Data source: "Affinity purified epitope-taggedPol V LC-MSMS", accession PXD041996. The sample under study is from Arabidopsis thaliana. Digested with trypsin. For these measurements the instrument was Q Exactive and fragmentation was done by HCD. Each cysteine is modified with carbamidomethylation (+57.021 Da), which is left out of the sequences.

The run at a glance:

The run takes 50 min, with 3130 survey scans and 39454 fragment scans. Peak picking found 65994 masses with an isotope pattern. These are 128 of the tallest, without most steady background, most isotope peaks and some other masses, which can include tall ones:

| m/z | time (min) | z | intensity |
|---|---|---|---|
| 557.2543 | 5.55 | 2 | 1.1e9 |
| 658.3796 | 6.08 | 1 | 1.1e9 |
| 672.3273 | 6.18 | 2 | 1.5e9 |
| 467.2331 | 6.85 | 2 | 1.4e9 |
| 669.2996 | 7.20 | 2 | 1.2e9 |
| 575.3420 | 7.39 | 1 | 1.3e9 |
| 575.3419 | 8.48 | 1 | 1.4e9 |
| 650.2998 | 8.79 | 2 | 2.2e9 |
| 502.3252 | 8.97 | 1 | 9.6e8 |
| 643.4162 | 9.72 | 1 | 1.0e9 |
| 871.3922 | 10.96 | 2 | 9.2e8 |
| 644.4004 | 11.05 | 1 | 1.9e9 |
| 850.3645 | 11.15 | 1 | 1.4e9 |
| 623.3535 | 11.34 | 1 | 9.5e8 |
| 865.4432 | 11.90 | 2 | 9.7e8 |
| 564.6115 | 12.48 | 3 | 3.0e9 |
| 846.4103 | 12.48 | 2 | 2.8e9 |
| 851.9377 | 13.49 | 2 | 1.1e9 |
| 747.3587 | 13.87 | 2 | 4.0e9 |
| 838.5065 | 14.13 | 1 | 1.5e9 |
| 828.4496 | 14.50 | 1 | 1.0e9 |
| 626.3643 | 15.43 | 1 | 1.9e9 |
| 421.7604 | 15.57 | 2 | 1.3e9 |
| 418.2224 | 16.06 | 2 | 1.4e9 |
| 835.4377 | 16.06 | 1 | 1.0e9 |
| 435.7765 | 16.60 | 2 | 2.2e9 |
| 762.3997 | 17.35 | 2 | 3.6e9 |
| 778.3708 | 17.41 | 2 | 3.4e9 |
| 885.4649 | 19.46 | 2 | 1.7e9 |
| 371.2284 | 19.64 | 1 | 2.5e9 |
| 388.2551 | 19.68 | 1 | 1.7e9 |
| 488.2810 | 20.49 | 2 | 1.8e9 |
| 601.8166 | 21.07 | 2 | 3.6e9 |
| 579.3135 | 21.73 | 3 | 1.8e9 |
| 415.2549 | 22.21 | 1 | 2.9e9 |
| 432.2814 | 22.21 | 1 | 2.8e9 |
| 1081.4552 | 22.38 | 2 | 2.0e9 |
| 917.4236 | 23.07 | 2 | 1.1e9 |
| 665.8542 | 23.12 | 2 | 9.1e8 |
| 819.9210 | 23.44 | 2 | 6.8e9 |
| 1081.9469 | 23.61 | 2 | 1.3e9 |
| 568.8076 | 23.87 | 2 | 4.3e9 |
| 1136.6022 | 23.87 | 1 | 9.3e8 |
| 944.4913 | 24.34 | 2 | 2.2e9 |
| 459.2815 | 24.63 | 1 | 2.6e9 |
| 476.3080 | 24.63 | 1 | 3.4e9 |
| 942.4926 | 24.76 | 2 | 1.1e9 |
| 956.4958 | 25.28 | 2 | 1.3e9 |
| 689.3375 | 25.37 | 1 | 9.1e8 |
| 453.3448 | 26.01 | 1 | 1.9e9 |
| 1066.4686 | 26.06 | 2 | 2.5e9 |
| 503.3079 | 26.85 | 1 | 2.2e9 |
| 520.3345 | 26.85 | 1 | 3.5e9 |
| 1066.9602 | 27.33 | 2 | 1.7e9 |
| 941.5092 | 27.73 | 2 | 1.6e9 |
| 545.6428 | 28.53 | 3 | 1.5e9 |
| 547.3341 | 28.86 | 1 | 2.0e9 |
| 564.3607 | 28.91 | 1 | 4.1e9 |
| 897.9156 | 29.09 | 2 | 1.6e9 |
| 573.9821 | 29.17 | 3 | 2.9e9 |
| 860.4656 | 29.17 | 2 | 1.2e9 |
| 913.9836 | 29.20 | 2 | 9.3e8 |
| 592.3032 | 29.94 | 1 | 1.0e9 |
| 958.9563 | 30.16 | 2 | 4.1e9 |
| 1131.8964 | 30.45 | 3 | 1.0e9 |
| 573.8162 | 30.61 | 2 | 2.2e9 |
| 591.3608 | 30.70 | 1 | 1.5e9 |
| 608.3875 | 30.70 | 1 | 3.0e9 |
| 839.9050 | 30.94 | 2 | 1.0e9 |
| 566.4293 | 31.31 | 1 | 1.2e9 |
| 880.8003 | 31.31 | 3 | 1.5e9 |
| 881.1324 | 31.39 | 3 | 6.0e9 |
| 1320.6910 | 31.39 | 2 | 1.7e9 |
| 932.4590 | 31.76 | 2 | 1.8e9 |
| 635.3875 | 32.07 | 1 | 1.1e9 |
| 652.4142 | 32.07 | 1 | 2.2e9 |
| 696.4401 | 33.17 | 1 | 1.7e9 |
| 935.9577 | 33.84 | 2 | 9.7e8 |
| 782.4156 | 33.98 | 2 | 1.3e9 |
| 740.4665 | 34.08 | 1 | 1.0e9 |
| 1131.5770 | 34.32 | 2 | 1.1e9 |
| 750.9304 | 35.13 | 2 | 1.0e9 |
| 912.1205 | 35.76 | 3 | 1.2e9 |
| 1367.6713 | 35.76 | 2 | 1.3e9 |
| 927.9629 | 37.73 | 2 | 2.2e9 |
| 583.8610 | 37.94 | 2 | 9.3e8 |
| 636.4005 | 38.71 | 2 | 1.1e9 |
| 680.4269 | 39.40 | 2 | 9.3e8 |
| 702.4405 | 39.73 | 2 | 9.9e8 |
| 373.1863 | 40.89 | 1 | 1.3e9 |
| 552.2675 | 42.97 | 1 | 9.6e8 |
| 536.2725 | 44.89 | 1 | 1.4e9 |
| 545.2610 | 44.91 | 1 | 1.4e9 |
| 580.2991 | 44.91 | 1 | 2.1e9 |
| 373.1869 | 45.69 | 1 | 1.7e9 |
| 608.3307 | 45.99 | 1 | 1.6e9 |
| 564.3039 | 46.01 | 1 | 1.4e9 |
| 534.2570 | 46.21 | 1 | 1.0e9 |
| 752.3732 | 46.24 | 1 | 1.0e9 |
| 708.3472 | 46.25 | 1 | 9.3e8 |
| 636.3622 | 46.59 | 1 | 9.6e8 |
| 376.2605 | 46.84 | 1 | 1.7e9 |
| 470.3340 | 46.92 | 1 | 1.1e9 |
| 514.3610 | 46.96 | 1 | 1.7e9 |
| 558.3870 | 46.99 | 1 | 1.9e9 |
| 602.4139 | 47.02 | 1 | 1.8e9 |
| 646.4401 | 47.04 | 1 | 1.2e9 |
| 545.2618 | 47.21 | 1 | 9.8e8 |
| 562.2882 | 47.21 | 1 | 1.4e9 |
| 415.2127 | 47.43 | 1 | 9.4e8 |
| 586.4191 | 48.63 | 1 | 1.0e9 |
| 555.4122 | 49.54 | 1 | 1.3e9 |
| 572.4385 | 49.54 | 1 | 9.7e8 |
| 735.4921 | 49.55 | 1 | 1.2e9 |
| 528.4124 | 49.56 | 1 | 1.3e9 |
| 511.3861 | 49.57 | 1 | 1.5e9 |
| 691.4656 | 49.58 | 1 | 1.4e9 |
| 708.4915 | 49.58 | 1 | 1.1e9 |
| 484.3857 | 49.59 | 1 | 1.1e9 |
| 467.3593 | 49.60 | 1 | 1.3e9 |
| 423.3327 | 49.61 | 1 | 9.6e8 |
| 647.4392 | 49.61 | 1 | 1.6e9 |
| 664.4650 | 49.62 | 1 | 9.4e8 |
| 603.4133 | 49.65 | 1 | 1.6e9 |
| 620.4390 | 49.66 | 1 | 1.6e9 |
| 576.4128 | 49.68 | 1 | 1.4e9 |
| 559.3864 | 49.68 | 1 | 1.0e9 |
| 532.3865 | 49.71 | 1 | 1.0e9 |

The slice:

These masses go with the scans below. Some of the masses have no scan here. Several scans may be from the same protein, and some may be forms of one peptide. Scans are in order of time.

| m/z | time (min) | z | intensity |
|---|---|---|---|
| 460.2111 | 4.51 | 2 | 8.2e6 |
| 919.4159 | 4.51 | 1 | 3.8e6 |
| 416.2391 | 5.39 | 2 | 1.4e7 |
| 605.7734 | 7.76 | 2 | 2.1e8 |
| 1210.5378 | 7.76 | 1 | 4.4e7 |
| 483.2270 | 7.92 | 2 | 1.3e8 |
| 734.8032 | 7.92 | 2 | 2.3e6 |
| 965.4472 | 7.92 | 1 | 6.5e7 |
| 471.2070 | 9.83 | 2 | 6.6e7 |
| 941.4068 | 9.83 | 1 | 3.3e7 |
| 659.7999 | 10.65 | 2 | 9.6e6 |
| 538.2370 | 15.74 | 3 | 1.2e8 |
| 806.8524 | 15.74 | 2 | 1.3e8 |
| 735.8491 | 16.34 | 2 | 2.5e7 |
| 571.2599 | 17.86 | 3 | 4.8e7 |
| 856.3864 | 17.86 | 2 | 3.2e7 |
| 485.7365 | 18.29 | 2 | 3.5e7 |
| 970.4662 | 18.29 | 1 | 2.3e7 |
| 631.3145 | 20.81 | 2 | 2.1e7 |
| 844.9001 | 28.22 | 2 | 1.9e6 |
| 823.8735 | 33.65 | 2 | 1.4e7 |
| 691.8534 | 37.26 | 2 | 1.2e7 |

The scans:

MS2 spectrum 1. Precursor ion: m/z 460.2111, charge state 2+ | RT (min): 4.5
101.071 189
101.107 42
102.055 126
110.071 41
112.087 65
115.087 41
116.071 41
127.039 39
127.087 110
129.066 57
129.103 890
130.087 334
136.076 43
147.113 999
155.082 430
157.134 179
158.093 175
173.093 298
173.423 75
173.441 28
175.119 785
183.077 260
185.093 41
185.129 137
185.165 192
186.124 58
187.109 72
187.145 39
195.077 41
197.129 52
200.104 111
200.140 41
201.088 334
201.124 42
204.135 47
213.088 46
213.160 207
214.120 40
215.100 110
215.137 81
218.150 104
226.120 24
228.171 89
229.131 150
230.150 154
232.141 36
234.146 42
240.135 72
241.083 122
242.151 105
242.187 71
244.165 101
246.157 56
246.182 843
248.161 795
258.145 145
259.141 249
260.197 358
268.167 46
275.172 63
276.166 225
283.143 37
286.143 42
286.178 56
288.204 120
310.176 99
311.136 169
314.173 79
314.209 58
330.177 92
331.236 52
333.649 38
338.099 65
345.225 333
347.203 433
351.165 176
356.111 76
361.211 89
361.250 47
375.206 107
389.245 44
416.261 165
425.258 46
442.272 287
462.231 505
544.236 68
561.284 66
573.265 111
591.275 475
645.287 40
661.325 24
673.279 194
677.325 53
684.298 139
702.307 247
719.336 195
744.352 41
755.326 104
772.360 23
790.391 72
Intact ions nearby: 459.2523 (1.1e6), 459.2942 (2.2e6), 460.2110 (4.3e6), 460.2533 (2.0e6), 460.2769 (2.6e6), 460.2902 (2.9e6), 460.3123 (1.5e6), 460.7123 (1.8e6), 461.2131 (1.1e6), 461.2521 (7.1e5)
Interpretation: EAQEDATR
Estimated probability: 0.99
Protein: Serine/arginine-rich splicing factor RS41 (RS41, P92966) (or a close relative)
Identified fragments:
| m/z | ion |
|---|---|
| 175.12 | y1 |
| 276.17 | y2 |
| 347.20 | y3 |
| 462.23 | y4 |
| 591.28 | y5 |
| 719.34 | y6 |
| 201.09 | b2 |
| 158.09 | y1-NH3 |
| 259.14 | y2-NH3 |
| 330.18 | y3-NH3 |
| 573.27 | y5-H2O |
| 702.31 | y6-NH3 |
| 351.17 | y6-H2O²⁺ |
| 772.36 | y7-H2O |
| 183.08 | b2-H2O |
| 311.14 | b3-H2O |
| 102.06 | a1 |
| 173.09 | a2 |
| 101.07 | imm Q |
| 112.09 | imm R-NH3 |

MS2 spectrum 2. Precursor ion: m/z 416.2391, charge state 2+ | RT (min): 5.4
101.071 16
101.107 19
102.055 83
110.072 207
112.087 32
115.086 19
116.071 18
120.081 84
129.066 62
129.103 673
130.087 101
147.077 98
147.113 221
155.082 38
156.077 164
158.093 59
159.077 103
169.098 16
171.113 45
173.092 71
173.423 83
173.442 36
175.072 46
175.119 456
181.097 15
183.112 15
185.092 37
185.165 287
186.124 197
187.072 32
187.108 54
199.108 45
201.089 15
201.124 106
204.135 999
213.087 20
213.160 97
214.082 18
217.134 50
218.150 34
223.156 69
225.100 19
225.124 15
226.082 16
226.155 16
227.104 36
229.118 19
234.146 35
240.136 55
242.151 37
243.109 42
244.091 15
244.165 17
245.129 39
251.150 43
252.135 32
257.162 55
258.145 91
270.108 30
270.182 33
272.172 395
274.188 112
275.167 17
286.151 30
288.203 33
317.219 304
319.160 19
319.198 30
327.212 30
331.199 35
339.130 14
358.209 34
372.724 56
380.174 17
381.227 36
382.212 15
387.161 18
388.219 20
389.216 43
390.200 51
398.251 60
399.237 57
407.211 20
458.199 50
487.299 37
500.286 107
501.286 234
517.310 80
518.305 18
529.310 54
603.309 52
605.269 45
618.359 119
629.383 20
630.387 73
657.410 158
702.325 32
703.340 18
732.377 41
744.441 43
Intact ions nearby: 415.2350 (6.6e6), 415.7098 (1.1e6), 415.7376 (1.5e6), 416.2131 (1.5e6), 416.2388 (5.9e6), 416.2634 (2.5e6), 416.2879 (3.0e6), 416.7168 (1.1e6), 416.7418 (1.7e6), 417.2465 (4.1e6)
Interpretation: SSGLRPSK
Estimated probability: 0.80
Protein: Serine/arginine-rich splicing factor RS41 (RS41, P92966), if the peptide is right
Identified fragments:
| m/z | ion |
|---|---|
| 147.11 | y1 |
| 234.15 | y2 |
| 331.20 | y3 |
| 487.30 | y4 |
| 657.41 | y6 |
| 744.44 | y7 |
| 372.72 | y7²⁺ |
| 175.07 | b2 |
| 501.29 | b5 |
| 129.10 | y1-H2O |
| 130.09 | y1-NH3 |
| 214.08 | b3-H2O |
| 147.08 | a2 |
| 101.11 | imm K |
| 112.09 | imm R-NH3 |

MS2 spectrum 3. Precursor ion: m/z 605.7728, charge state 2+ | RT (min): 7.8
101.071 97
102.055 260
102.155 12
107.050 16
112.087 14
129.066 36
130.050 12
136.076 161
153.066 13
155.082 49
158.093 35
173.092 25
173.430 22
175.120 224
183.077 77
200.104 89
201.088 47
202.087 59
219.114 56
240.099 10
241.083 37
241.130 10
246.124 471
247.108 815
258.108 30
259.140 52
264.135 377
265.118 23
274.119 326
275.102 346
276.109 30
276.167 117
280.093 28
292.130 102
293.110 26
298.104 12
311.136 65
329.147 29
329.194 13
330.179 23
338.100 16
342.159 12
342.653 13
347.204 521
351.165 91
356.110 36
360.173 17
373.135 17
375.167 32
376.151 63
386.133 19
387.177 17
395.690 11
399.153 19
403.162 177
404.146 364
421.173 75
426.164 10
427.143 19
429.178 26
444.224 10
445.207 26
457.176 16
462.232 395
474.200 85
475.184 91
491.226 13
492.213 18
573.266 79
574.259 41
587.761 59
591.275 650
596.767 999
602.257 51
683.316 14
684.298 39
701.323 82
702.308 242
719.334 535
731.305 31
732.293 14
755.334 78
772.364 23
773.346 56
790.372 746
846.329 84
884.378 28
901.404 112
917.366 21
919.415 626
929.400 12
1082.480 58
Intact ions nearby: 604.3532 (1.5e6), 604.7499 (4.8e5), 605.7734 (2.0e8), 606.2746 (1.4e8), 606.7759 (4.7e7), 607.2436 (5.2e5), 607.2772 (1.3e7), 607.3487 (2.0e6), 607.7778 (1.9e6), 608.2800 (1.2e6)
Relative to scan 1, the neutral mass is about 291.12 Da heavier. Shared peaks include that scan's y1, y2, y3, y4, y5 and y6. Moved by the same mass: scan 1's b2 to 492.21 (b4 here).
Interpretation: QYEAQEDATR
Estimated probability: 0.99
Protein: Serine/arginine-rich splicing factor RS41 (RS41, P92966) (or a close relative)
Identified fragments:
| m/z | ion |
|---|---|
| 175.12 | y1 |
| 276.17 | y2 |
| 347.20 | y3 |
| 462.23 | y4 |
| 591.28 | y5 |
| 719.33 | y6 |
| 360.17 | y6²⁺ |
| 790.37 | y7 |
| 395.69 | y7²⁺ |
| 919.42 | y8 |
| 1082.48 | y9 |
| 292.13 | b2 |
| 421.17 | b3 |
| 492.21 | b4 |
| 158.09 | y1-NH3 |
| 259.14 | y2-NH3 |
| 329.19 | y3-H2O |
| 330.18 | y3-NH3 |
| 444.22 | y4-H2O |
| 445.21 | y4-NH3 |
| 573.27 | y5-H2O |
| 701.32 | y6-H2O |
| 702.31 | y6-NH3 |
| 351.17 | y6-H2O²⁺ |
| 772.36 | y7-H2O |
| 773.35 | y7-NH3 |
| 387.18 | y7-NH3²⁺ |
| 901.40 | y8-H2O |
| 274.12 | b2-H2O |
| 275.10 | b2-NH3 |
| 403.16 | b3-H2O |
| 404.15 | b3-NH3 |
| 474.20 | b4-H2O |
| 475.18 | b4-NH3 |
| 602.26 | b5-H2O |
| 731.31 | b6-H2O |
| 732.29 | b6-NH3 |
| 846.33 | b7-H2O |
| 917.37 | b8-H2O |
| 101.07 | a1 |
| 264.14 | a2 |
| 596.77 | prec-H2O²⁺ |
| 155.08 | internal AT-H2O |
| 173.09 | internal AT |
| 183.08 | internal EA-H2O |
| 200.10 | internal AQ |
| 201.09 | internal EA |
| 240.10 | internal QE-H2O |
| 258.11 | internal QE |
| 311.14 | internal EAQ-H2O |
| 329.15 | internal EAQ |
| 373.14 | internal QED |
| 102.06 | imm E |
| 112.09 | imm R-NH3 |
| 136.08 | imm Y |

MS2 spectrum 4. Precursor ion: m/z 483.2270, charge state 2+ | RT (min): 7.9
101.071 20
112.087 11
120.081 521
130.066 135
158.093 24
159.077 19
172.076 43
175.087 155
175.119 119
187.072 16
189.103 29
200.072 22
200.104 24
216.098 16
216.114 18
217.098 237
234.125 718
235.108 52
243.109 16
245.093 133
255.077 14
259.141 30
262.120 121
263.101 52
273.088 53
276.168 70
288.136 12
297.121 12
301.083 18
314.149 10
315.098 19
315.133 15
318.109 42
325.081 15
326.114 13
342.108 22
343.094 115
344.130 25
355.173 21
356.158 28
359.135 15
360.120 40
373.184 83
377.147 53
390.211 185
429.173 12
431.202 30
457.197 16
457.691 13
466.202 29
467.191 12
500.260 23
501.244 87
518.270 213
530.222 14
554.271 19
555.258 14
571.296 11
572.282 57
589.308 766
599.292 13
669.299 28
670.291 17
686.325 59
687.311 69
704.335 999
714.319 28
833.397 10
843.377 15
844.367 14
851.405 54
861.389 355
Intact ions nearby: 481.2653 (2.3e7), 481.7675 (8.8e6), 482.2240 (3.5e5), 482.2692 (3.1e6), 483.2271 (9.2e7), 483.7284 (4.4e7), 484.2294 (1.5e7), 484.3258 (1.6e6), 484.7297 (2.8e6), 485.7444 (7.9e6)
Interpretation: NFDAQNTR
Estimated probability: 0.99
Protein: Serine/arginine-rich splicing factor RS41 (RS41, P92966)
Identified fragments:
| m/z | ion |
|---|---|
| 175.12 | y1 |
| 276.17 | y2 |
| 390.21 | y3 |
| 518.27 | y4 |
| 589.31 | y5 |
| 704.34 | y6 |
| 851.41 | y7 |
| 262.12 | b2 |
| 377.15 | b3 |
| 158.09 | y1-NH3 |
| 259.14 | y2-NH3 |
| 373.18 | y3-NH3 |
| 500.26 | y4-H2O |
| 501.24 | y4-NH3 |
| 571.30 | y5-H2O |
| 572.28 | y5-NH3 |
| 686.33 | y6-H2O |
| 687.31 | y6-NH3 |
| 833.40 | y7-H2O |
| 245.09 | b2-NH3 |
| 359.14 | b3-H2O |
| 360.12 | b3-NH3 |
| 234.13 | a2 |
| 159.08 | internal DA-CO |
| 187.07 | internal DA |
| 200.10 | internal AQ |
| 216.10 | internal NT |
| 235.11 | internal FD-CO |
| 243.11 | internal QN |
| 263.10 | internal FD |
| 314.15 | internal AQN |
| 315.13 | internal DAQ |
| 429.17 | internal DAQN |
| 101.07 | imm Q |
| 112.09 | imm R-NH3 |
| 120.08 | imm F |

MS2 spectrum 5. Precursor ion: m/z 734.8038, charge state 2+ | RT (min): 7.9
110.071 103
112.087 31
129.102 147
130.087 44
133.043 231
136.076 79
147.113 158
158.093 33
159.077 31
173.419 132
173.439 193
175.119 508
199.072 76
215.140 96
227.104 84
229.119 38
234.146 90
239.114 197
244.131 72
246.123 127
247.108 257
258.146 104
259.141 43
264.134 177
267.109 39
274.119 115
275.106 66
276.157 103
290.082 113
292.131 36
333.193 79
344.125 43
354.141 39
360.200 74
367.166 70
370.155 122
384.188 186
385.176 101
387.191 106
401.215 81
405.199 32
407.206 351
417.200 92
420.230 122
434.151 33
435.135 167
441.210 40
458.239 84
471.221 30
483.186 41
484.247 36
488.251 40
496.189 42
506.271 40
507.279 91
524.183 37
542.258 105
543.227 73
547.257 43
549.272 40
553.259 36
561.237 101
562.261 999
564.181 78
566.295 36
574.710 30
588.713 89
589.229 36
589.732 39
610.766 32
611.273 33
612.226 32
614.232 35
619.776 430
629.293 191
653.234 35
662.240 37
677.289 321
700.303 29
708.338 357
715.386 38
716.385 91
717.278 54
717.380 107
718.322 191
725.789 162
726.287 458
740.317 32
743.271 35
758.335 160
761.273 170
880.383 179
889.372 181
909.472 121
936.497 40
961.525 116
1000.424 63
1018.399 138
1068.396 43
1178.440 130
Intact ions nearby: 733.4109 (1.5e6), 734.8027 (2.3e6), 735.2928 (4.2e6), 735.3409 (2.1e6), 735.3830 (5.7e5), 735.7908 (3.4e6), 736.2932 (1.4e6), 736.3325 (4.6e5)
Interpretation: DDDSRGN(deam)GYSPER
Estimated probability: 0.99
Protein: Serine/arginine-rich splicing factor RS41 (RS41, P92966)
Identified fragments:
| m/z | ion |
|---|---|
| 175.12 | y1 |
| 401.22 | y3 |
| 488.25 | y4 |
| 708.34 | y6 |
| 880.38 | y8 |
| 562.26 | y10²⁺ |
| 619.78 | y11²⁺ |
| 677.29 | y12²⁺ |
| 589.23 | b5 |
| 761.27 | b7 |
| 1068.40 | b10 |
| 158.09 | y1-NH3 |
| 384.19 | y3-NH3 |
| 471.22 | y4-NH3 |
| 553.26 | y10-H2O²⁺ |
| 610.77 | y11-H2O²⁺ |
| 743.27 | b7-H2O |
| 574.71 | b11-NH3²⁺ |
| 725.79 | prec-H2O²⁺ |
| 726.29 | prec-NH3²⁺ |
| 112.09 | imm R-NH3 |
| 136.08 | imm Y |
| 611.27 | y11-H2O²⁺ isotope |

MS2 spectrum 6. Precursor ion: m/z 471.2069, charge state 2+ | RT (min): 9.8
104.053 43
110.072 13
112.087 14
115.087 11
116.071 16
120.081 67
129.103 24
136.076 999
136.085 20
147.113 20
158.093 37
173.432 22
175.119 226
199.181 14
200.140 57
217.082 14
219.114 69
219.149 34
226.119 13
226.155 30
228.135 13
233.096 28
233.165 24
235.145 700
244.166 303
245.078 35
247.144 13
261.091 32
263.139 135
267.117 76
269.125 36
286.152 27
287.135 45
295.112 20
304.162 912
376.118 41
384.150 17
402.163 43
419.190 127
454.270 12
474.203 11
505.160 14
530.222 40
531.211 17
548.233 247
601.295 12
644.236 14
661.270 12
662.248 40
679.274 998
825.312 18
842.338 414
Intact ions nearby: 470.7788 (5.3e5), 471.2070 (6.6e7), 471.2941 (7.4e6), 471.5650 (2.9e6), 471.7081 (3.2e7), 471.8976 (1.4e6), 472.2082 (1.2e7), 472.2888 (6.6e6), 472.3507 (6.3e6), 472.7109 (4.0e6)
Interpretation: VYMEDER
Estimated probability: 0.99
Protein: Serine/arginine-rich splicing factor RS41 (RS41, P92966) (or a close relative)
Identified fragments:
| m/z | ion |
|---|---|
| 175.12 | y1 |
| 304.16 | y2 |
| 419.19 | y3 |
| 548.23 | y4 |
| 679.27 | y5 |
| 842.34 | y6 |
| 263.14 | b2 |
| 158.09 | y1-NH3 |
| 286.15 | y2-H2O |
| 287.14 | y2-NH3 |
| 402.16 | y3-NH3 |
| 530.22 | y4-H2O |
| 531.21 | y4-NH3 |
| 662.25 | y5-NH3 |
| 825.31 | y6-NH3 |
| 235.15 | a2 |
| 217.08 | internal ED-CO |
| 233.10 | internal ME-CO |
| 245.08 | internal ED |
| 261.09 | internal ME |
| 267.12 | internal YM-CO |
| 295.11 | internal YM |
| 376.12 | internal MED |
| 505.16 | internal MEDE |
| 104.05 | imm M |
| 112.09 | imm R-NH3 |
| 136.08 | imm Y |

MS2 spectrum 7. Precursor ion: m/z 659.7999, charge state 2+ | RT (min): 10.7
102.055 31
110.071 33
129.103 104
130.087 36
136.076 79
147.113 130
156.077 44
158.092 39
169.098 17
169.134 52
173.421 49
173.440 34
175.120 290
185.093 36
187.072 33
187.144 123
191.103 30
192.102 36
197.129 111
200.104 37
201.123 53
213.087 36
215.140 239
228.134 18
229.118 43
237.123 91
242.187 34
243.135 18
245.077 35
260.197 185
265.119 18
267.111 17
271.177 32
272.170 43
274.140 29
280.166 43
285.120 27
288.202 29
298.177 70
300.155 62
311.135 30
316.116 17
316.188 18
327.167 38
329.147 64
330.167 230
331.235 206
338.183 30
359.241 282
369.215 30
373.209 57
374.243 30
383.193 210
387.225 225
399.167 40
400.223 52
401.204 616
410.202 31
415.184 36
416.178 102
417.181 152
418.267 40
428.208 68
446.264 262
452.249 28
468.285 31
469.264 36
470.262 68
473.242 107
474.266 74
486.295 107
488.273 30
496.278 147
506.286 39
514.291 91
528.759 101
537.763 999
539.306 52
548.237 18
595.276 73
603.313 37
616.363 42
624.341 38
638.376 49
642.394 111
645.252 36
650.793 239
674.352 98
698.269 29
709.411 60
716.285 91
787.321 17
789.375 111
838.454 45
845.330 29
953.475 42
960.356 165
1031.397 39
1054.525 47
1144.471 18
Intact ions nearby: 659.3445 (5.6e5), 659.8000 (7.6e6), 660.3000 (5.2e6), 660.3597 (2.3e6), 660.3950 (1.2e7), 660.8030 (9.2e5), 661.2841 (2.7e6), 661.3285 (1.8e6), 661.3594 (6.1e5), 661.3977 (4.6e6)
Interpretation: EDERDAEDAIR
Estimated probability: 0.99
Protein: Serine/arginine-rich splicing factor RS41 (RS41, P92966) (or a close relative)
Identified fragments:
| m/z | ion |
|---|---|
| 175.12 | y1 |
| 288.20 | y2 |
| 359.24 | y3 |
| 474.27 | y4 |
| 603.31 | y5 |
| 674.35 | y6 |
| 789.38 | y7 |
| 473.24 | y8²⁺ |
| 537.76 | y9²⁺ |
| 595.28 | y10²⁺ |
| 245.08 | b2 |
| 645.25 | b5 |
| 716.29 | b6 |
| 845.33 | b7 |
| 960.36 | b8 |
| 1031.40 | b9 |
| 1144.47 | b10 |
| 158.09 | y1-NH3 |
| 271.18 | y2-NH3 |
| 528.76 | y9-H2O²⁺ |
| 698.27 | b6-H2O |
| 102.06 | a1 |
| 650.79 | prec-H2O²⁺ |
| 300.16 | internal DAI |
| 316.12 | internal DAE |

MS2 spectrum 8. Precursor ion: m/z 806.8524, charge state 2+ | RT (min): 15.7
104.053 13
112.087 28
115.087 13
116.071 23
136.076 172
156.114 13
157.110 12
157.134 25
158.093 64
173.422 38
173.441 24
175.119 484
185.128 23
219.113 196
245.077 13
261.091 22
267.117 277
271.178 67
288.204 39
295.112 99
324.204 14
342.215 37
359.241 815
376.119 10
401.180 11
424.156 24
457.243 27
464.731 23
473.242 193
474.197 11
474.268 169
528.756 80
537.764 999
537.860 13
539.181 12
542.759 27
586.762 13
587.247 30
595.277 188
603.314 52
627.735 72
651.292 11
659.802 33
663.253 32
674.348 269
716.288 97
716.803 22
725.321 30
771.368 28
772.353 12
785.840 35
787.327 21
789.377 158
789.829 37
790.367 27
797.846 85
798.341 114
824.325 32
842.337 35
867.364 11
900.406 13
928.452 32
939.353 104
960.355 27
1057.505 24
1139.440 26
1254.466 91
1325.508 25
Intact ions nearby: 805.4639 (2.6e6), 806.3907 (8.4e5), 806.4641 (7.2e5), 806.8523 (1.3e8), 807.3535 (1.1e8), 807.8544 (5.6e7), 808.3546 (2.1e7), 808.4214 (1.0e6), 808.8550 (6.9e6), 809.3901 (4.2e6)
Compared with scan 7, this peptide measures about 294.11 Da heavier. The peaks in common include that scan's y3, y4, y5, y6, y7, y8²⁺, y9²⁺ and y10²⁺. Shifted by that mass: scan 7's b2 to 539.18 (b4 here), b5 to 939.35 (b7 here), b7 to 1139.44 (b9 here), b8 to 1254.47 (b10 here), b9 to 1325.51 (b11 here).
Interpretation: YMEDERDAEDAIR
Estimated probability: 0.99
Protein: Serine/arginine-rich splicing factor RS41 (RS41, P92966) (or a close relative)
Identified fragments:
| m/z | ion |
|---|---|
| 175.12 | y1 |
| 288.20 | y2 |
| 359.24 | y3 |
| 474.27 | y4 |
| 603.31 | y5 |
| 674.35 | y6 |
| 789.38 | y7 |
| 473.24 | y8²⁺ |
| 537.76 | y9²⁺ |
| 595.28 | y10²⁺ |
| 659.80 | y11²⁺ |
| 725.32 | y12²⁺ |
| 295.11 | b2 |
| 424.16 | b3 |
| 539.18 | b4 |
| 824.33 | b6 |
| 939.35 | b7 |
| 1139.44 | b9 |
| 1254.47 | b10 |
| 627.74 | b10²⁺ |
| 1325.51 | b11 |
| 663.25 | b11²⁺ |
| 157.11 | y1-H2O |
| 158.09 | y1-NH3 |
| 271.18 | y2-NH3 |
| 342.22 | y3-NH3 |
| 457.24 | y4-NH3 |
| 771.37 | y7-H2O |
| 772.35 | y7-NH3 |
| 928.45 | y8-NH3 |
| 464.73 | y8-NH3²⁺ |
| 528.76 | y9-H2O²⁺ |
| 586.76 | y10-NH3²⁺ |
| 651.29 | y11-NH3²⁺ |
| 716.80 | y12-NH3²⁺ |
| 267.12 | a2 |
| 797.85 | prec-H2O²⁺ |
| 798.34 | prec-NH3²⁺ |
| 157.13 | internal AI-CO |
| 185.13 | internal AI |
| 245.08 | internal ED |
| 261.09 | internal ME |
| 376.12 | internal MED |
| 401.18 | internal DER |
| 104.05 | imm M |
| 112.09 | imm R-NH3 |
| 136.08 | imm Y |

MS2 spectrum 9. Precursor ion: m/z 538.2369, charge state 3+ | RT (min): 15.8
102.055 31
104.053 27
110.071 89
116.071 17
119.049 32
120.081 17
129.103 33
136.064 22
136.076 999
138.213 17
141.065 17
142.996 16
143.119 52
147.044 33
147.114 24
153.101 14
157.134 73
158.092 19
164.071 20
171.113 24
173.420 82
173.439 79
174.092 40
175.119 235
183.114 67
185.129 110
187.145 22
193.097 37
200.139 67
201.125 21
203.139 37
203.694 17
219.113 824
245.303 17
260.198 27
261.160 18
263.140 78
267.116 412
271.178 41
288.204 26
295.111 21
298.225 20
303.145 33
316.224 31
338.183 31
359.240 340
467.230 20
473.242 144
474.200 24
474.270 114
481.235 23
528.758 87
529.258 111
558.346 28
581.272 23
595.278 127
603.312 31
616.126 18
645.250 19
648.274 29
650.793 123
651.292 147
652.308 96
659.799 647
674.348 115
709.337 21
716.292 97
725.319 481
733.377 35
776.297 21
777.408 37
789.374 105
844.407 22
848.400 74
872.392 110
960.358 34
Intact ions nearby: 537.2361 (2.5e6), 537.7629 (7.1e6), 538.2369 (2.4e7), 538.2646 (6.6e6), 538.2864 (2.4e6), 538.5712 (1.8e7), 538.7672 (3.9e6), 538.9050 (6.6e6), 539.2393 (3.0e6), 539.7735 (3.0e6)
The same neutral mass as scan 8, in a different charge state and at about the same time. Shared peaks include scan 8's y4, y5, y6, y7, y8²⁺, y10²⁺, y11²⁺ and y12²⁺.
Interpretation: YMEDERDAEDAIR
Estimated probability: 0.99
Protein: Serine/arginine-rich splicing factor RS41 (RS41, P92966) (or a close relative)
Identified fragments:
| m/z | ion |
|---|---|
| 175.12 | y1 |
| 288.20 | y2 |
| 359.24 | y3 |
| 474.27 | y4 |
| 603.31 | y5 |
| 674.35 | y6 |
| 789.37 | y7 |
| 473.24 | y8²⁺ |
| 595.28 | y10²⁺ |
| 659.80 | y11²⁺ |
| 725.32 | y12²⁺ |
| 295.11 | b2 |
| 158.09 | y1-NH3 |
| 271.18 | y2-NH3 |
| 528.76 | y9-H2O²⁺ |
| 650.79 | y11-H2O²⁺ |
| 651.29 | y11-NH3²⁺ |
| 267.12 | a2 |
| 157.13 | internal AI-CO |
| 185.13 | internal AI |
| 102.06 | imm E |
| 104.05 | imm M |
| 136.08 | imm Y |
| 529.26 | y9-H2O²⁺ isotope |

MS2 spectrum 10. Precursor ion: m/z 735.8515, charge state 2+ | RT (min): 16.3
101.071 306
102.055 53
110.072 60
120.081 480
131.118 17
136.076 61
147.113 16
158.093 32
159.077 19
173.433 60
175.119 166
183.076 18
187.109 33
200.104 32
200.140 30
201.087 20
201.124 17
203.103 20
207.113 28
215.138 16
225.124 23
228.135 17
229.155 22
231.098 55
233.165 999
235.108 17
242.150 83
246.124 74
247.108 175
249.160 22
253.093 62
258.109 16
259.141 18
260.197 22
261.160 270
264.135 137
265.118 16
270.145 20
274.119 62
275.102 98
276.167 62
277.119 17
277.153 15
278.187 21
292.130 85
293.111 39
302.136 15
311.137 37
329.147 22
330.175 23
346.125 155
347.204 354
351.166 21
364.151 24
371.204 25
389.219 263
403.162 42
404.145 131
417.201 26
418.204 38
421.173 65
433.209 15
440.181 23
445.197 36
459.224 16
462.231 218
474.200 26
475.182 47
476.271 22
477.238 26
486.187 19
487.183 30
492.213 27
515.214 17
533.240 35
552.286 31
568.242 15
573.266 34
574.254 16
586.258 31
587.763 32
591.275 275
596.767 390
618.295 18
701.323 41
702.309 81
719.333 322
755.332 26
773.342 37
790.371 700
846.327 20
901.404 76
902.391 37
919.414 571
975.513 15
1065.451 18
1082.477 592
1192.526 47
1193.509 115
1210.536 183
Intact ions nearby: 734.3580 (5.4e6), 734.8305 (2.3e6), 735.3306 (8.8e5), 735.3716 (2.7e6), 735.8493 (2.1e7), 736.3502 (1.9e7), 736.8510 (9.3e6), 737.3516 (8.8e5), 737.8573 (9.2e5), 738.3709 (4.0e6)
Compared with scan 3, this peptide measures about 260.16 Da heavier. Shared peaks include that scan's y2, y3, y4, y5, y6, y7, y8 and y9. Shifted by that mass: that scan's b2 to 552.29 (b4 here).
Interpretation: FIQYEAQEDATR
Estimated probability: 0.99
Protein: Serine/arginine-rich splicing factor RS41 (RS41, P92966) (or a close relative)
Identified fragments:
| m/z | ion |
|---|---|
| 175.12 | y1 |
| 276.17 | y2 |
| 347.20 | y3 |
| 462.23 | y4 |
| 591.28 | y5 |
| 719.33 | y6 |
| 790.37 | y7 |
| 919.41 | y8 |
| 1082.48 | y9 |
| 1210.54 | y10 |
| 261.16 | b2 |
| 389.22 | b3 |
| 552.29 | b4 |
| 158.09 | y1-NH3 |
| 259.14 | y2-NH3 |
| 330.18 | y3-NH3 |
| 573.27 | y5-H2O |
| 574.25 | y5-NH3 |
| 701.32 | y6-H2O |
| 702.31 | y6-NH3 |
| 351.17 | y6-H2O²⁺ |
| 773.34 | y7-NH3 |
| 901.40 | y8-H2O |
| 902.39 | y8-NH3 |
| 1065.45 | y9-NH3 |
| 1192.53 | y10-H2O |
| 1193.51 | y10-NH3 |
| 596.77 | y10-H2O²⁺ |
| 233.17 | a2 |
| 183.08 | internal EA-H2O |
| 200.10 | internal AQ |
| 201.09 | internal EA |
| 242.15 | internal IQ |
| 258.11 | internal QE |
| 264.14 | internal QY-CO |
| 265.12 | internal YE-CO |
| 275.10 | internal YE-H2O |
| 292.13 | internal QY |
| 293.11 | internal YE |
| 311.14 | internal EAQ-H2O |
| 329.15 | internal EAQ |
| 364.15 | internal YEA |
| 403.16 | internal QYE-H2O |
| 421.17 | internal QYE |
| 492.21 | internal QYEA |
| 101.07 | imm Q |
| 102.06 | imm E |
| 120.08 | imm F |
| 136.08 | imm Y |

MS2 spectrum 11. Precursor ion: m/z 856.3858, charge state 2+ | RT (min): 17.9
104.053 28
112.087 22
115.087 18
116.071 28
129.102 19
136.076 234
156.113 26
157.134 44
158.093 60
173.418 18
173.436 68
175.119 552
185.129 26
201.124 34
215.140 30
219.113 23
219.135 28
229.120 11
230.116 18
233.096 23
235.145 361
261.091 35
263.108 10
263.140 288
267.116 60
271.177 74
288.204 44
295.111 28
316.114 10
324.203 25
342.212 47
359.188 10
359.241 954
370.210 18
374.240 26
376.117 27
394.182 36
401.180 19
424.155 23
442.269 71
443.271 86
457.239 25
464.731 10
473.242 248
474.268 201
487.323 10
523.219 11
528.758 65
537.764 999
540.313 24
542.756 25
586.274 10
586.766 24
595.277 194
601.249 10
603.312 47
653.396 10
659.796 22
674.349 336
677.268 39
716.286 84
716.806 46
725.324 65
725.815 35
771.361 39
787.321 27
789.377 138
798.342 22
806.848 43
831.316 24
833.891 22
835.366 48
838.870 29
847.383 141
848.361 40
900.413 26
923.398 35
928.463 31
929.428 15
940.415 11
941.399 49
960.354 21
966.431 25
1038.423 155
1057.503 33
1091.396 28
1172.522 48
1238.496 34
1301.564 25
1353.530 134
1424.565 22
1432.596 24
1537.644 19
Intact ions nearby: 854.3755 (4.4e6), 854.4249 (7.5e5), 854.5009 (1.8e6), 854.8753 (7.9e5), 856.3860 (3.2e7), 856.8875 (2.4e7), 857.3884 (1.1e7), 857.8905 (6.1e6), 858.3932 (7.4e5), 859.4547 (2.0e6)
Compared with scan 8, the neutral mass is about 99.07 Da heavier. The peaks in common include scan 8's y5, y6, y7, y8²⁺, y9²⁺, y10²⁺, y11²⁺ and y12²⁺. Shifted by that mass: scan 8's b2 to 394.18 (b3 here), b3 to 523.22 (b4 here), b6 to 923.40 (b7 here), b7 to 1038.42 (b8 here), b9 to 1238.50 (b10 here).
Interpretation: VYMEDERDAEDAIR
Estimated probability: 0.99
Protein: Serine/arginine-rich splicing factor RS41 (RS41, P92966) (or a close relative)
Identified fragments:
| m/z | ion |
|---|---|
| 175.12 | y1 |
| 288.20 | y2 |
| 359.24 | y3 |
| 474.27 | y4 |
| 603.31 | y5 |
| 674.35 | y6 |
| 789.38 | y7 |
| 473.24 | y8²⁺ |
| 537.76 | y9²⁺ |
| 595.28 | y10²⁺ |
| 659.80 | y11²⁺ |
| 725.32 | y12²⁺ |
| 806.85 | y13²⁺ |
| 263.14 | b2 |
| 394.18 | b3 |
| 523.22 | b4 |
| 923.40 | b7 |
| 1038.42 | b8 |
| 1238.50 | b10 |
| 1353.53 | b11 |
| 677.27 | b11²⁺ |
| 1424.57 | b12 |
| 1537.64 | b13 |
| 158.09 | y1-NH3 |
| 271.18 | y2-NH3 |
| 342.21 | y3-NH3 |
| 457.24 | y4-NH3 |
| 771.36 | y7-H2O |
| 464.73 | y8-NH3²⁺ |
| 1057.50 | y9-NH3 |
| 528.76 | y9-H2O²⁺ |
| 1172.52 | y10-NH3 |
| 586.77 | y10-NH3²⁺ |
| 1301.56 | y11-NH3 |
| 1432.60 | y12-NH3 |
| 716.81 | y12-NH3²⁺ |
| 798.34 | y13-NH3²⁺ |
| 235.15 | a2 |
| 847.38 | prec-H2O²⁺ |
| 157.13 | internal AI-CO |
| 185.13 | internal AI |
| 233.10 | internal ME-CO |
| 261.09 | internal ME |
| 267.12 | internal YM-CO |
| 295.11 | internal YM |
| 316.11 | internal DAE |
| 376.12 | internal MED |
| 401.18 | internal DER |
| 424.16 | internal YME |
| 104.05 | imm M |
| 112.09 | imm R-NH3 |
| 136.08 | imm Y |

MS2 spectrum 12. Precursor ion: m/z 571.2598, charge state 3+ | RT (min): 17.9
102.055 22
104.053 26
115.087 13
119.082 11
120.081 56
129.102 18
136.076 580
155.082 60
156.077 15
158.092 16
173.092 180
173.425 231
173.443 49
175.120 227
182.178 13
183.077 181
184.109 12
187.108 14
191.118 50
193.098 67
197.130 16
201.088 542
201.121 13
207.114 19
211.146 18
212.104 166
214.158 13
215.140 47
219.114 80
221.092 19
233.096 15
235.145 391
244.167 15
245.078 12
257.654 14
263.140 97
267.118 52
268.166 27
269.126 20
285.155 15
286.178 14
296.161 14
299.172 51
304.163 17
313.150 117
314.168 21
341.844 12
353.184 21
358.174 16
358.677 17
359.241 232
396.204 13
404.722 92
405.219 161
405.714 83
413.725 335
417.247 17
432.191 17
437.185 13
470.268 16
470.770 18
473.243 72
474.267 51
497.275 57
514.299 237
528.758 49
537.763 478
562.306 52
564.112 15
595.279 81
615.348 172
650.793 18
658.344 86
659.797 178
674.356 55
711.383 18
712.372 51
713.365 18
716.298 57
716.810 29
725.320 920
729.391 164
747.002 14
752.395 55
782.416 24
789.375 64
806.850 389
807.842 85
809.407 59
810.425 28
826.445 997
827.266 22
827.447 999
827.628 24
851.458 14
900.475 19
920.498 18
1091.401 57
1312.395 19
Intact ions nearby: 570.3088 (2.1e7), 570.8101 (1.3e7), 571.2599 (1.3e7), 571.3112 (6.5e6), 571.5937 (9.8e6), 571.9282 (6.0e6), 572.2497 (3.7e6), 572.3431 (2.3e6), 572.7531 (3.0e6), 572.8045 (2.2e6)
Same neutral mass as scan 11, in a different charge state and at about the same time. Recurring here: scan 11's y4, y7, y8²⁺, y9²⁺, y10²⁺, y11²⁺, y12²⁺ and y13²⁺.
Interpretation: VYMEDERDAEDAIR
Estimated probability: 0.99
Protein: Serine/arginine-rich splicing factor RS41 (RS41, P92966) (or a close relative)
Identified fragments:
| m/z | ion |
|---|---|
| 175.12 | y1 |
| 359.24 | y3 |
| 474.27 | y4 |
| 789.38 | y7 |
| 473.24 | y8²⁺ |
| 537.76 | y9²⁺ |
| 595.28 | y10²⁺ |
| 659.80 | y11²⁺ |
| 725.32 | y12²⁺ |
| 806.85 | y13²⁺ |
| 263.14 | b2 |
| 158.09 | y1-NH3 |
| 528.76 | y9-H2O²⁺ |
| 650.79 | y11-H2O²⁺ |
| 716.81 | y12-NH3²⁺ |
| 235.15 | a2 |
| 102.06 | imm E |
| 104.05 | imm M |
| 136.08 | imm Y |

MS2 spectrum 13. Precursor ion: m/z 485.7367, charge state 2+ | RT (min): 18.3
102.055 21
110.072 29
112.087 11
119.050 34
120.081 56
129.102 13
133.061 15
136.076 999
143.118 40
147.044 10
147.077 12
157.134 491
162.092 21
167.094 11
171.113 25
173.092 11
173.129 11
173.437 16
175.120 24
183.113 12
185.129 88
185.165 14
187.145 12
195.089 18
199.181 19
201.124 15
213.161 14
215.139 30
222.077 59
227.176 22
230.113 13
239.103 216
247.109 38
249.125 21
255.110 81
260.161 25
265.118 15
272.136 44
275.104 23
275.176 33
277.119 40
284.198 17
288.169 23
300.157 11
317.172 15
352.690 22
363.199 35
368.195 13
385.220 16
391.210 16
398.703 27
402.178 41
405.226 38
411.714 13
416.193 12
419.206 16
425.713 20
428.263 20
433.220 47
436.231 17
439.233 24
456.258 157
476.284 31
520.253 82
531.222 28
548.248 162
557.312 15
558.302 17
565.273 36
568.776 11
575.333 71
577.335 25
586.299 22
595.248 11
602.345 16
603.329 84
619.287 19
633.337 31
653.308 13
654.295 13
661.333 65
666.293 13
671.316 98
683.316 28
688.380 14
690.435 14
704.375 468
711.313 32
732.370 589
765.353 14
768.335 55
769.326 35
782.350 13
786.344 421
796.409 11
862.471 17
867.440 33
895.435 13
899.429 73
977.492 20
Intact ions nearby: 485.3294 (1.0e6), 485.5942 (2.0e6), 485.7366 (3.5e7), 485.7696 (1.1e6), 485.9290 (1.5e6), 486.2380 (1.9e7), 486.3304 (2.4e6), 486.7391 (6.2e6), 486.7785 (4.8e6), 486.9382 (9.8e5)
Interpretation: ALDRFEYG
Estimated probability: 0.99
Protein: Serine/arginine-rich splicing factor RS41 (RS41, P92966)
Identified fragments:
| m/z | ion |
|---|---|
| 239.10 | y2 |
| 671.32 | y5 |
| 786.34 | y6 |
| 899.43 | y7 |
| 185.13 | b2 |
| 300.16 | b3 |
| 456.26 | b4 |
| 603.33 | b5 |
| 732.37 | b6 |
| 895.44 | b7 |
| 653.31 | y5-H2O |
| 654.30 | y5-NH3 |
| 768.34 | y6-H2O |
| 439.23 | b4-NH3 |
| 586.30 | b5-NH3 |
| 157.13 | a2 |
| 428.26 | a4 |
| 575.33 | a5 |
| 704.38 | a6 |
| 867.44 | a7 |
| 249.13 | internal FE-CO |
| 272.14 | internal DR |
| 277.12 | internal FE |
| 385.22 | internal LDR |
| 419.21 | internal DRF |
| 433.22 | internal RFE |
| 548.25 | internal DRFE |
| 102.06 | imm E |
| 112.09 | imm R-NH3 |
| 120.08 | imm F |
| 136.08 | imm Y |

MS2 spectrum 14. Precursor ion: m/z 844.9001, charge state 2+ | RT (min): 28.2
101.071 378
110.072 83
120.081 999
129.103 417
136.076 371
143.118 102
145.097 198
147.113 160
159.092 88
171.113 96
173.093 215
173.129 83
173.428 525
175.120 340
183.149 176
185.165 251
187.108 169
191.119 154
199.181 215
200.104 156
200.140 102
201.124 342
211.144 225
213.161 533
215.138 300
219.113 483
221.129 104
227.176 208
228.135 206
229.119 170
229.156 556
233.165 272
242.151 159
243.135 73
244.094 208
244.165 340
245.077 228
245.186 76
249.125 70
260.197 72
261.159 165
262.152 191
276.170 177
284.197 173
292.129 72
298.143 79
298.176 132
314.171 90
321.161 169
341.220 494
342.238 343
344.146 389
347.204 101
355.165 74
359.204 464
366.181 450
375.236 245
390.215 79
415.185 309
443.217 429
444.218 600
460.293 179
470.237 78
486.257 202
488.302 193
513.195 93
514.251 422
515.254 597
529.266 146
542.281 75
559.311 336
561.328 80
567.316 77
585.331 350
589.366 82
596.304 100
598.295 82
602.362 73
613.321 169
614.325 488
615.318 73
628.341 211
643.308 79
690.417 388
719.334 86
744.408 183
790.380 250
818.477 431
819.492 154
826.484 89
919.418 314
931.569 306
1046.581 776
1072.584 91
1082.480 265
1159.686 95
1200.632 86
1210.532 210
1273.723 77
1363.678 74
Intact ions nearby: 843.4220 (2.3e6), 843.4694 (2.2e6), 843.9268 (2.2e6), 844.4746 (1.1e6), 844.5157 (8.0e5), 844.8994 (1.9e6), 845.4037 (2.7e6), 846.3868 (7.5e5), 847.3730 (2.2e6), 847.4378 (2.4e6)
Relative to scan 10, the neutral mass is about 218.10 Da heavier. Recurring here: scan 10's y1, y2, y3, y6, y7, y8, y9 and y10.
Interpretation: FAFIQYEAQEDATR
Estimated probability: 0.99
Protein: Serine/arginine-rich splicing factor RS41 (RS41, P92966) (or a close relative)
Identified fragments:
| m/z | ion |
|---|---|
| 175.12 | y1 |
| 276.17 | y2 |
| 347.20 | y3 |
| 719.33 | y6 |
| 790.38 | y7 |
| 919.42 | y8 |
| 1082.48 | y9 |
| 1210.53 | y10 |
| 219.11 | b2 |
| 366.18 | b3 |
| 444.22 | y4-H2O |
| 191.12 | a2 |
| 101.07 | imm Q |
| 120.08 | imm F |
| 136.08 | imm Y |

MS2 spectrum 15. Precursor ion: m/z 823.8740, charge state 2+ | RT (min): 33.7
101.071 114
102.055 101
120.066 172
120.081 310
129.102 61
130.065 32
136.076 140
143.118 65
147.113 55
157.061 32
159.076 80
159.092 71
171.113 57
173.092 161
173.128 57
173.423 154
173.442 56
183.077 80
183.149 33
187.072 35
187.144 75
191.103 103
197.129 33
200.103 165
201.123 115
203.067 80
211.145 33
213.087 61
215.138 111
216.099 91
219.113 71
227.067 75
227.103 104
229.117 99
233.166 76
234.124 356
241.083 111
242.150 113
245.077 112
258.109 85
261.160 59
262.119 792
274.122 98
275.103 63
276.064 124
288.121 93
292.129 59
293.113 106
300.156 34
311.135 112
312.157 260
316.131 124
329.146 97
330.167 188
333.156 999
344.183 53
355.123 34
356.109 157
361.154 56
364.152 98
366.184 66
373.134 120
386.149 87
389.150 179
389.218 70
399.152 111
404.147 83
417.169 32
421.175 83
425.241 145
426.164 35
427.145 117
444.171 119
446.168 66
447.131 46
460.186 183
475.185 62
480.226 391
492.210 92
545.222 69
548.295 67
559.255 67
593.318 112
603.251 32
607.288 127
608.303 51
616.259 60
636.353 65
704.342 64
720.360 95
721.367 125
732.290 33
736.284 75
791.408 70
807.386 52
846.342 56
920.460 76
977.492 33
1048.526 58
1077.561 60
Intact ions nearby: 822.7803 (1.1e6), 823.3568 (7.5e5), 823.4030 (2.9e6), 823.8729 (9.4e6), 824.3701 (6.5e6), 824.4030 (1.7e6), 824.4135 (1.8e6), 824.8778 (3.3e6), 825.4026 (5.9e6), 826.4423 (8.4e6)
Interpretation: NFAFIQYEAQEDAT
Estimated probability: 0.99
Protein: Serine/arginine-rich splicing factor RS41 (RS41, P92966) (or a close relative)
Identified fragments:
| m/z | ion |
|---|---|
| 120.07 | y1 |
| 191.10 | y2 |
| 262.12 | b2 |
| 333.16 | b3 |
| 480.23 | b4 |
| 721.37 | b6 |
| 102.06 | y1-H2O |
| 173.09 | y2-H2O |
| 288.12 | y3-H2O |
| 545.22 | y5-H2O |
| 616.26 | y6-H2O |
| 316.13 | b3-NH3 |
| 704.34 | b6-NH3 |
| 234.12 | a2 |
| 311.14 | internal EAQ-H2O |
| 329.15 | internal EAQ |
| 355.12 | internal QED-H2O |
| 364.15 | internal YEA |
| 366.18 | internal FAF |
| 373.13 | internal QED |
| 389.22 | internal FIQ |
| 421.18 | internal QYE |
| 444.17 | internal AQED |
| 492.21 | internal QYEA |
| 101.07 | imm Q |
| 120.08 | imm F |
| 136.08 | imm Y |

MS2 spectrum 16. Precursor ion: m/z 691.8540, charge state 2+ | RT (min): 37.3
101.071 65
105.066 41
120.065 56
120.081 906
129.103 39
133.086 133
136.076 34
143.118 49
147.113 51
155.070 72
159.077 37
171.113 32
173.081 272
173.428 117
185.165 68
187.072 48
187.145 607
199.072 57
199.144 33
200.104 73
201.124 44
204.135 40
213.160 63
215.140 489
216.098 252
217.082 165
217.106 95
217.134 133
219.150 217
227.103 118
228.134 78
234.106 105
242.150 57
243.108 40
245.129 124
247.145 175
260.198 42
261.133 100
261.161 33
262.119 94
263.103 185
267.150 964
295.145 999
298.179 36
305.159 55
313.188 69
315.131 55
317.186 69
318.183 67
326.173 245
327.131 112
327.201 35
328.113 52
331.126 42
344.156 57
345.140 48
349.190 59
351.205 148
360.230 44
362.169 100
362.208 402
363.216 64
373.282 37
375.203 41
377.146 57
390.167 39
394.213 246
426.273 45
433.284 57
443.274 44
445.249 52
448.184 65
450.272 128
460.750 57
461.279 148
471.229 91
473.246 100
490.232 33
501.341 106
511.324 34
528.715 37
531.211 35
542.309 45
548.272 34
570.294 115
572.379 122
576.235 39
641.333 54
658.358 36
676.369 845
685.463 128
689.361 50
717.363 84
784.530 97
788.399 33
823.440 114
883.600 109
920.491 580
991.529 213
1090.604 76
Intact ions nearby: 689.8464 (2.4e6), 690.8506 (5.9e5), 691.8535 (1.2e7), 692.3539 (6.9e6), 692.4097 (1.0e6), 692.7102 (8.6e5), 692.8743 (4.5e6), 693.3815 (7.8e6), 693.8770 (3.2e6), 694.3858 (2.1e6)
Interpretation: TLFVINFDAQNT
Estimated probability: 0.99
Protein: Serine/arginine-rich splicing factor RS41 (RS41, P92966)
Identified fragments:
| m/z | ion |
|---|---|
| 120.07 | y1 |
| 234.11 | y2 |
| 362.17 | y3 |
| 215.14 | b2 |
| 362.21 | b3 |
| 461.28 | b4 |
| 216.10 | y2-H2O |
| 217.08 | y2-NH3 |
| 344.16 | y3-H2O |
| 345.14 | y3-NH3 |
| 531.21 | y5-NH3 |
| 443.27 | b4-H2O |
| 187.15 | a2 |
| 433.28 | a4 |
| 315.13 | internal DAQ |
| 327.20 | internal VIN |
| 360.23 | internal LFV |
| 375.20 | internal INF |
| 377.15 | internal NFD |
| 448.18 | internal NFDA |
| 490.23 | internal INFD |
| 101.07 | imm Q |
| 120.08 | imm F |

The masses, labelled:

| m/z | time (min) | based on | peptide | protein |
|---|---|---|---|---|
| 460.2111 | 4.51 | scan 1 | EAQEDATR | RS41 (or a close relative) |
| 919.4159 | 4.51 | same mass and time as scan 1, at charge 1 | EAQEDATR | RS41 (or a close relative) |
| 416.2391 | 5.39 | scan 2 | SSGLRPSK (uncertain) | RS41, if the peptide is right |
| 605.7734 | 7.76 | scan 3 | QYEAQEDATR | RS41 (or a close relative) |
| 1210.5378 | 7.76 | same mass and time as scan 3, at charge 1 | QYEAQEDATR | RS41 (or a close relative) |
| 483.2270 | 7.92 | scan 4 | NFDAQNTR | RS41 |
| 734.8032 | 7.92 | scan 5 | DDDSRGN(deam)GYSPER | RS41 |
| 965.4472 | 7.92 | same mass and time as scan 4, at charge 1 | NFDAQNTR | RS41 |
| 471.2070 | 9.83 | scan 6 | VYMEDER | RS41 (or a close relative) |
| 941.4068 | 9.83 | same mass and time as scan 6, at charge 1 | VYMEDER | RS41 (or a close relative) |
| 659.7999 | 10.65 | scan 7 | EDERDAEDAIR | RS41 (or a close relative) |
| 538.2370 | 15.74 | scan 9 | YMEDERDAEDAIR | RS41 (or a close relative) |
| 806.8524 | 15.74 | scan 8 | YMEDERDAEDAIR | RS41 (or a close relative) |
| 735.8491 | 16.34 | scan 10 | FIQYEAQEDATR | RS41 (or a close relative) |
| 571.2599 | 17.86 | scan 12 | VYMEDERDAEDAIR | RS41 (or a close relative) |
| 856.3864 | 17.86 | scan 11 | VYMEDERDAEDAIR | RS41 (or a close relative) |
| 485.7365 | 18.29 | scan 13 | ALDRFEYG | RS41 |
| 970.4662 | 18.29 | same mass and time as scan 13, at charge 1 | ALDRFEYG | RS41 |
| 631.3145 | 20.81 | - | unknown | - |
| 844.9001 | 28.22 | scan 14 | FAFIQYEAQEDATR | RS41 (or a close relative) |
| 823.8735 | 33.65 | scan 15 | NFAFIQYEAQEDAT | RS41 (or a close relative) |
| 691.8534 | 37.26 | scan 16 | TLFVINFDAQNT | RS41 |

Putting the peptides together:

- Scans 1, 3, 4, 5, 6, 7, 8, 9, 10, 11, 12, 13, 14, 15 and 16: 13 peptides of Serine/arginine-rich splicing factor RS41 (RS41, P92966). These scans cover residues 40-61, 97-109, 131-145 and 168-180 of its 356 residues. 9 of the peptides could also come from a close relative. Scan 2 may belong here too.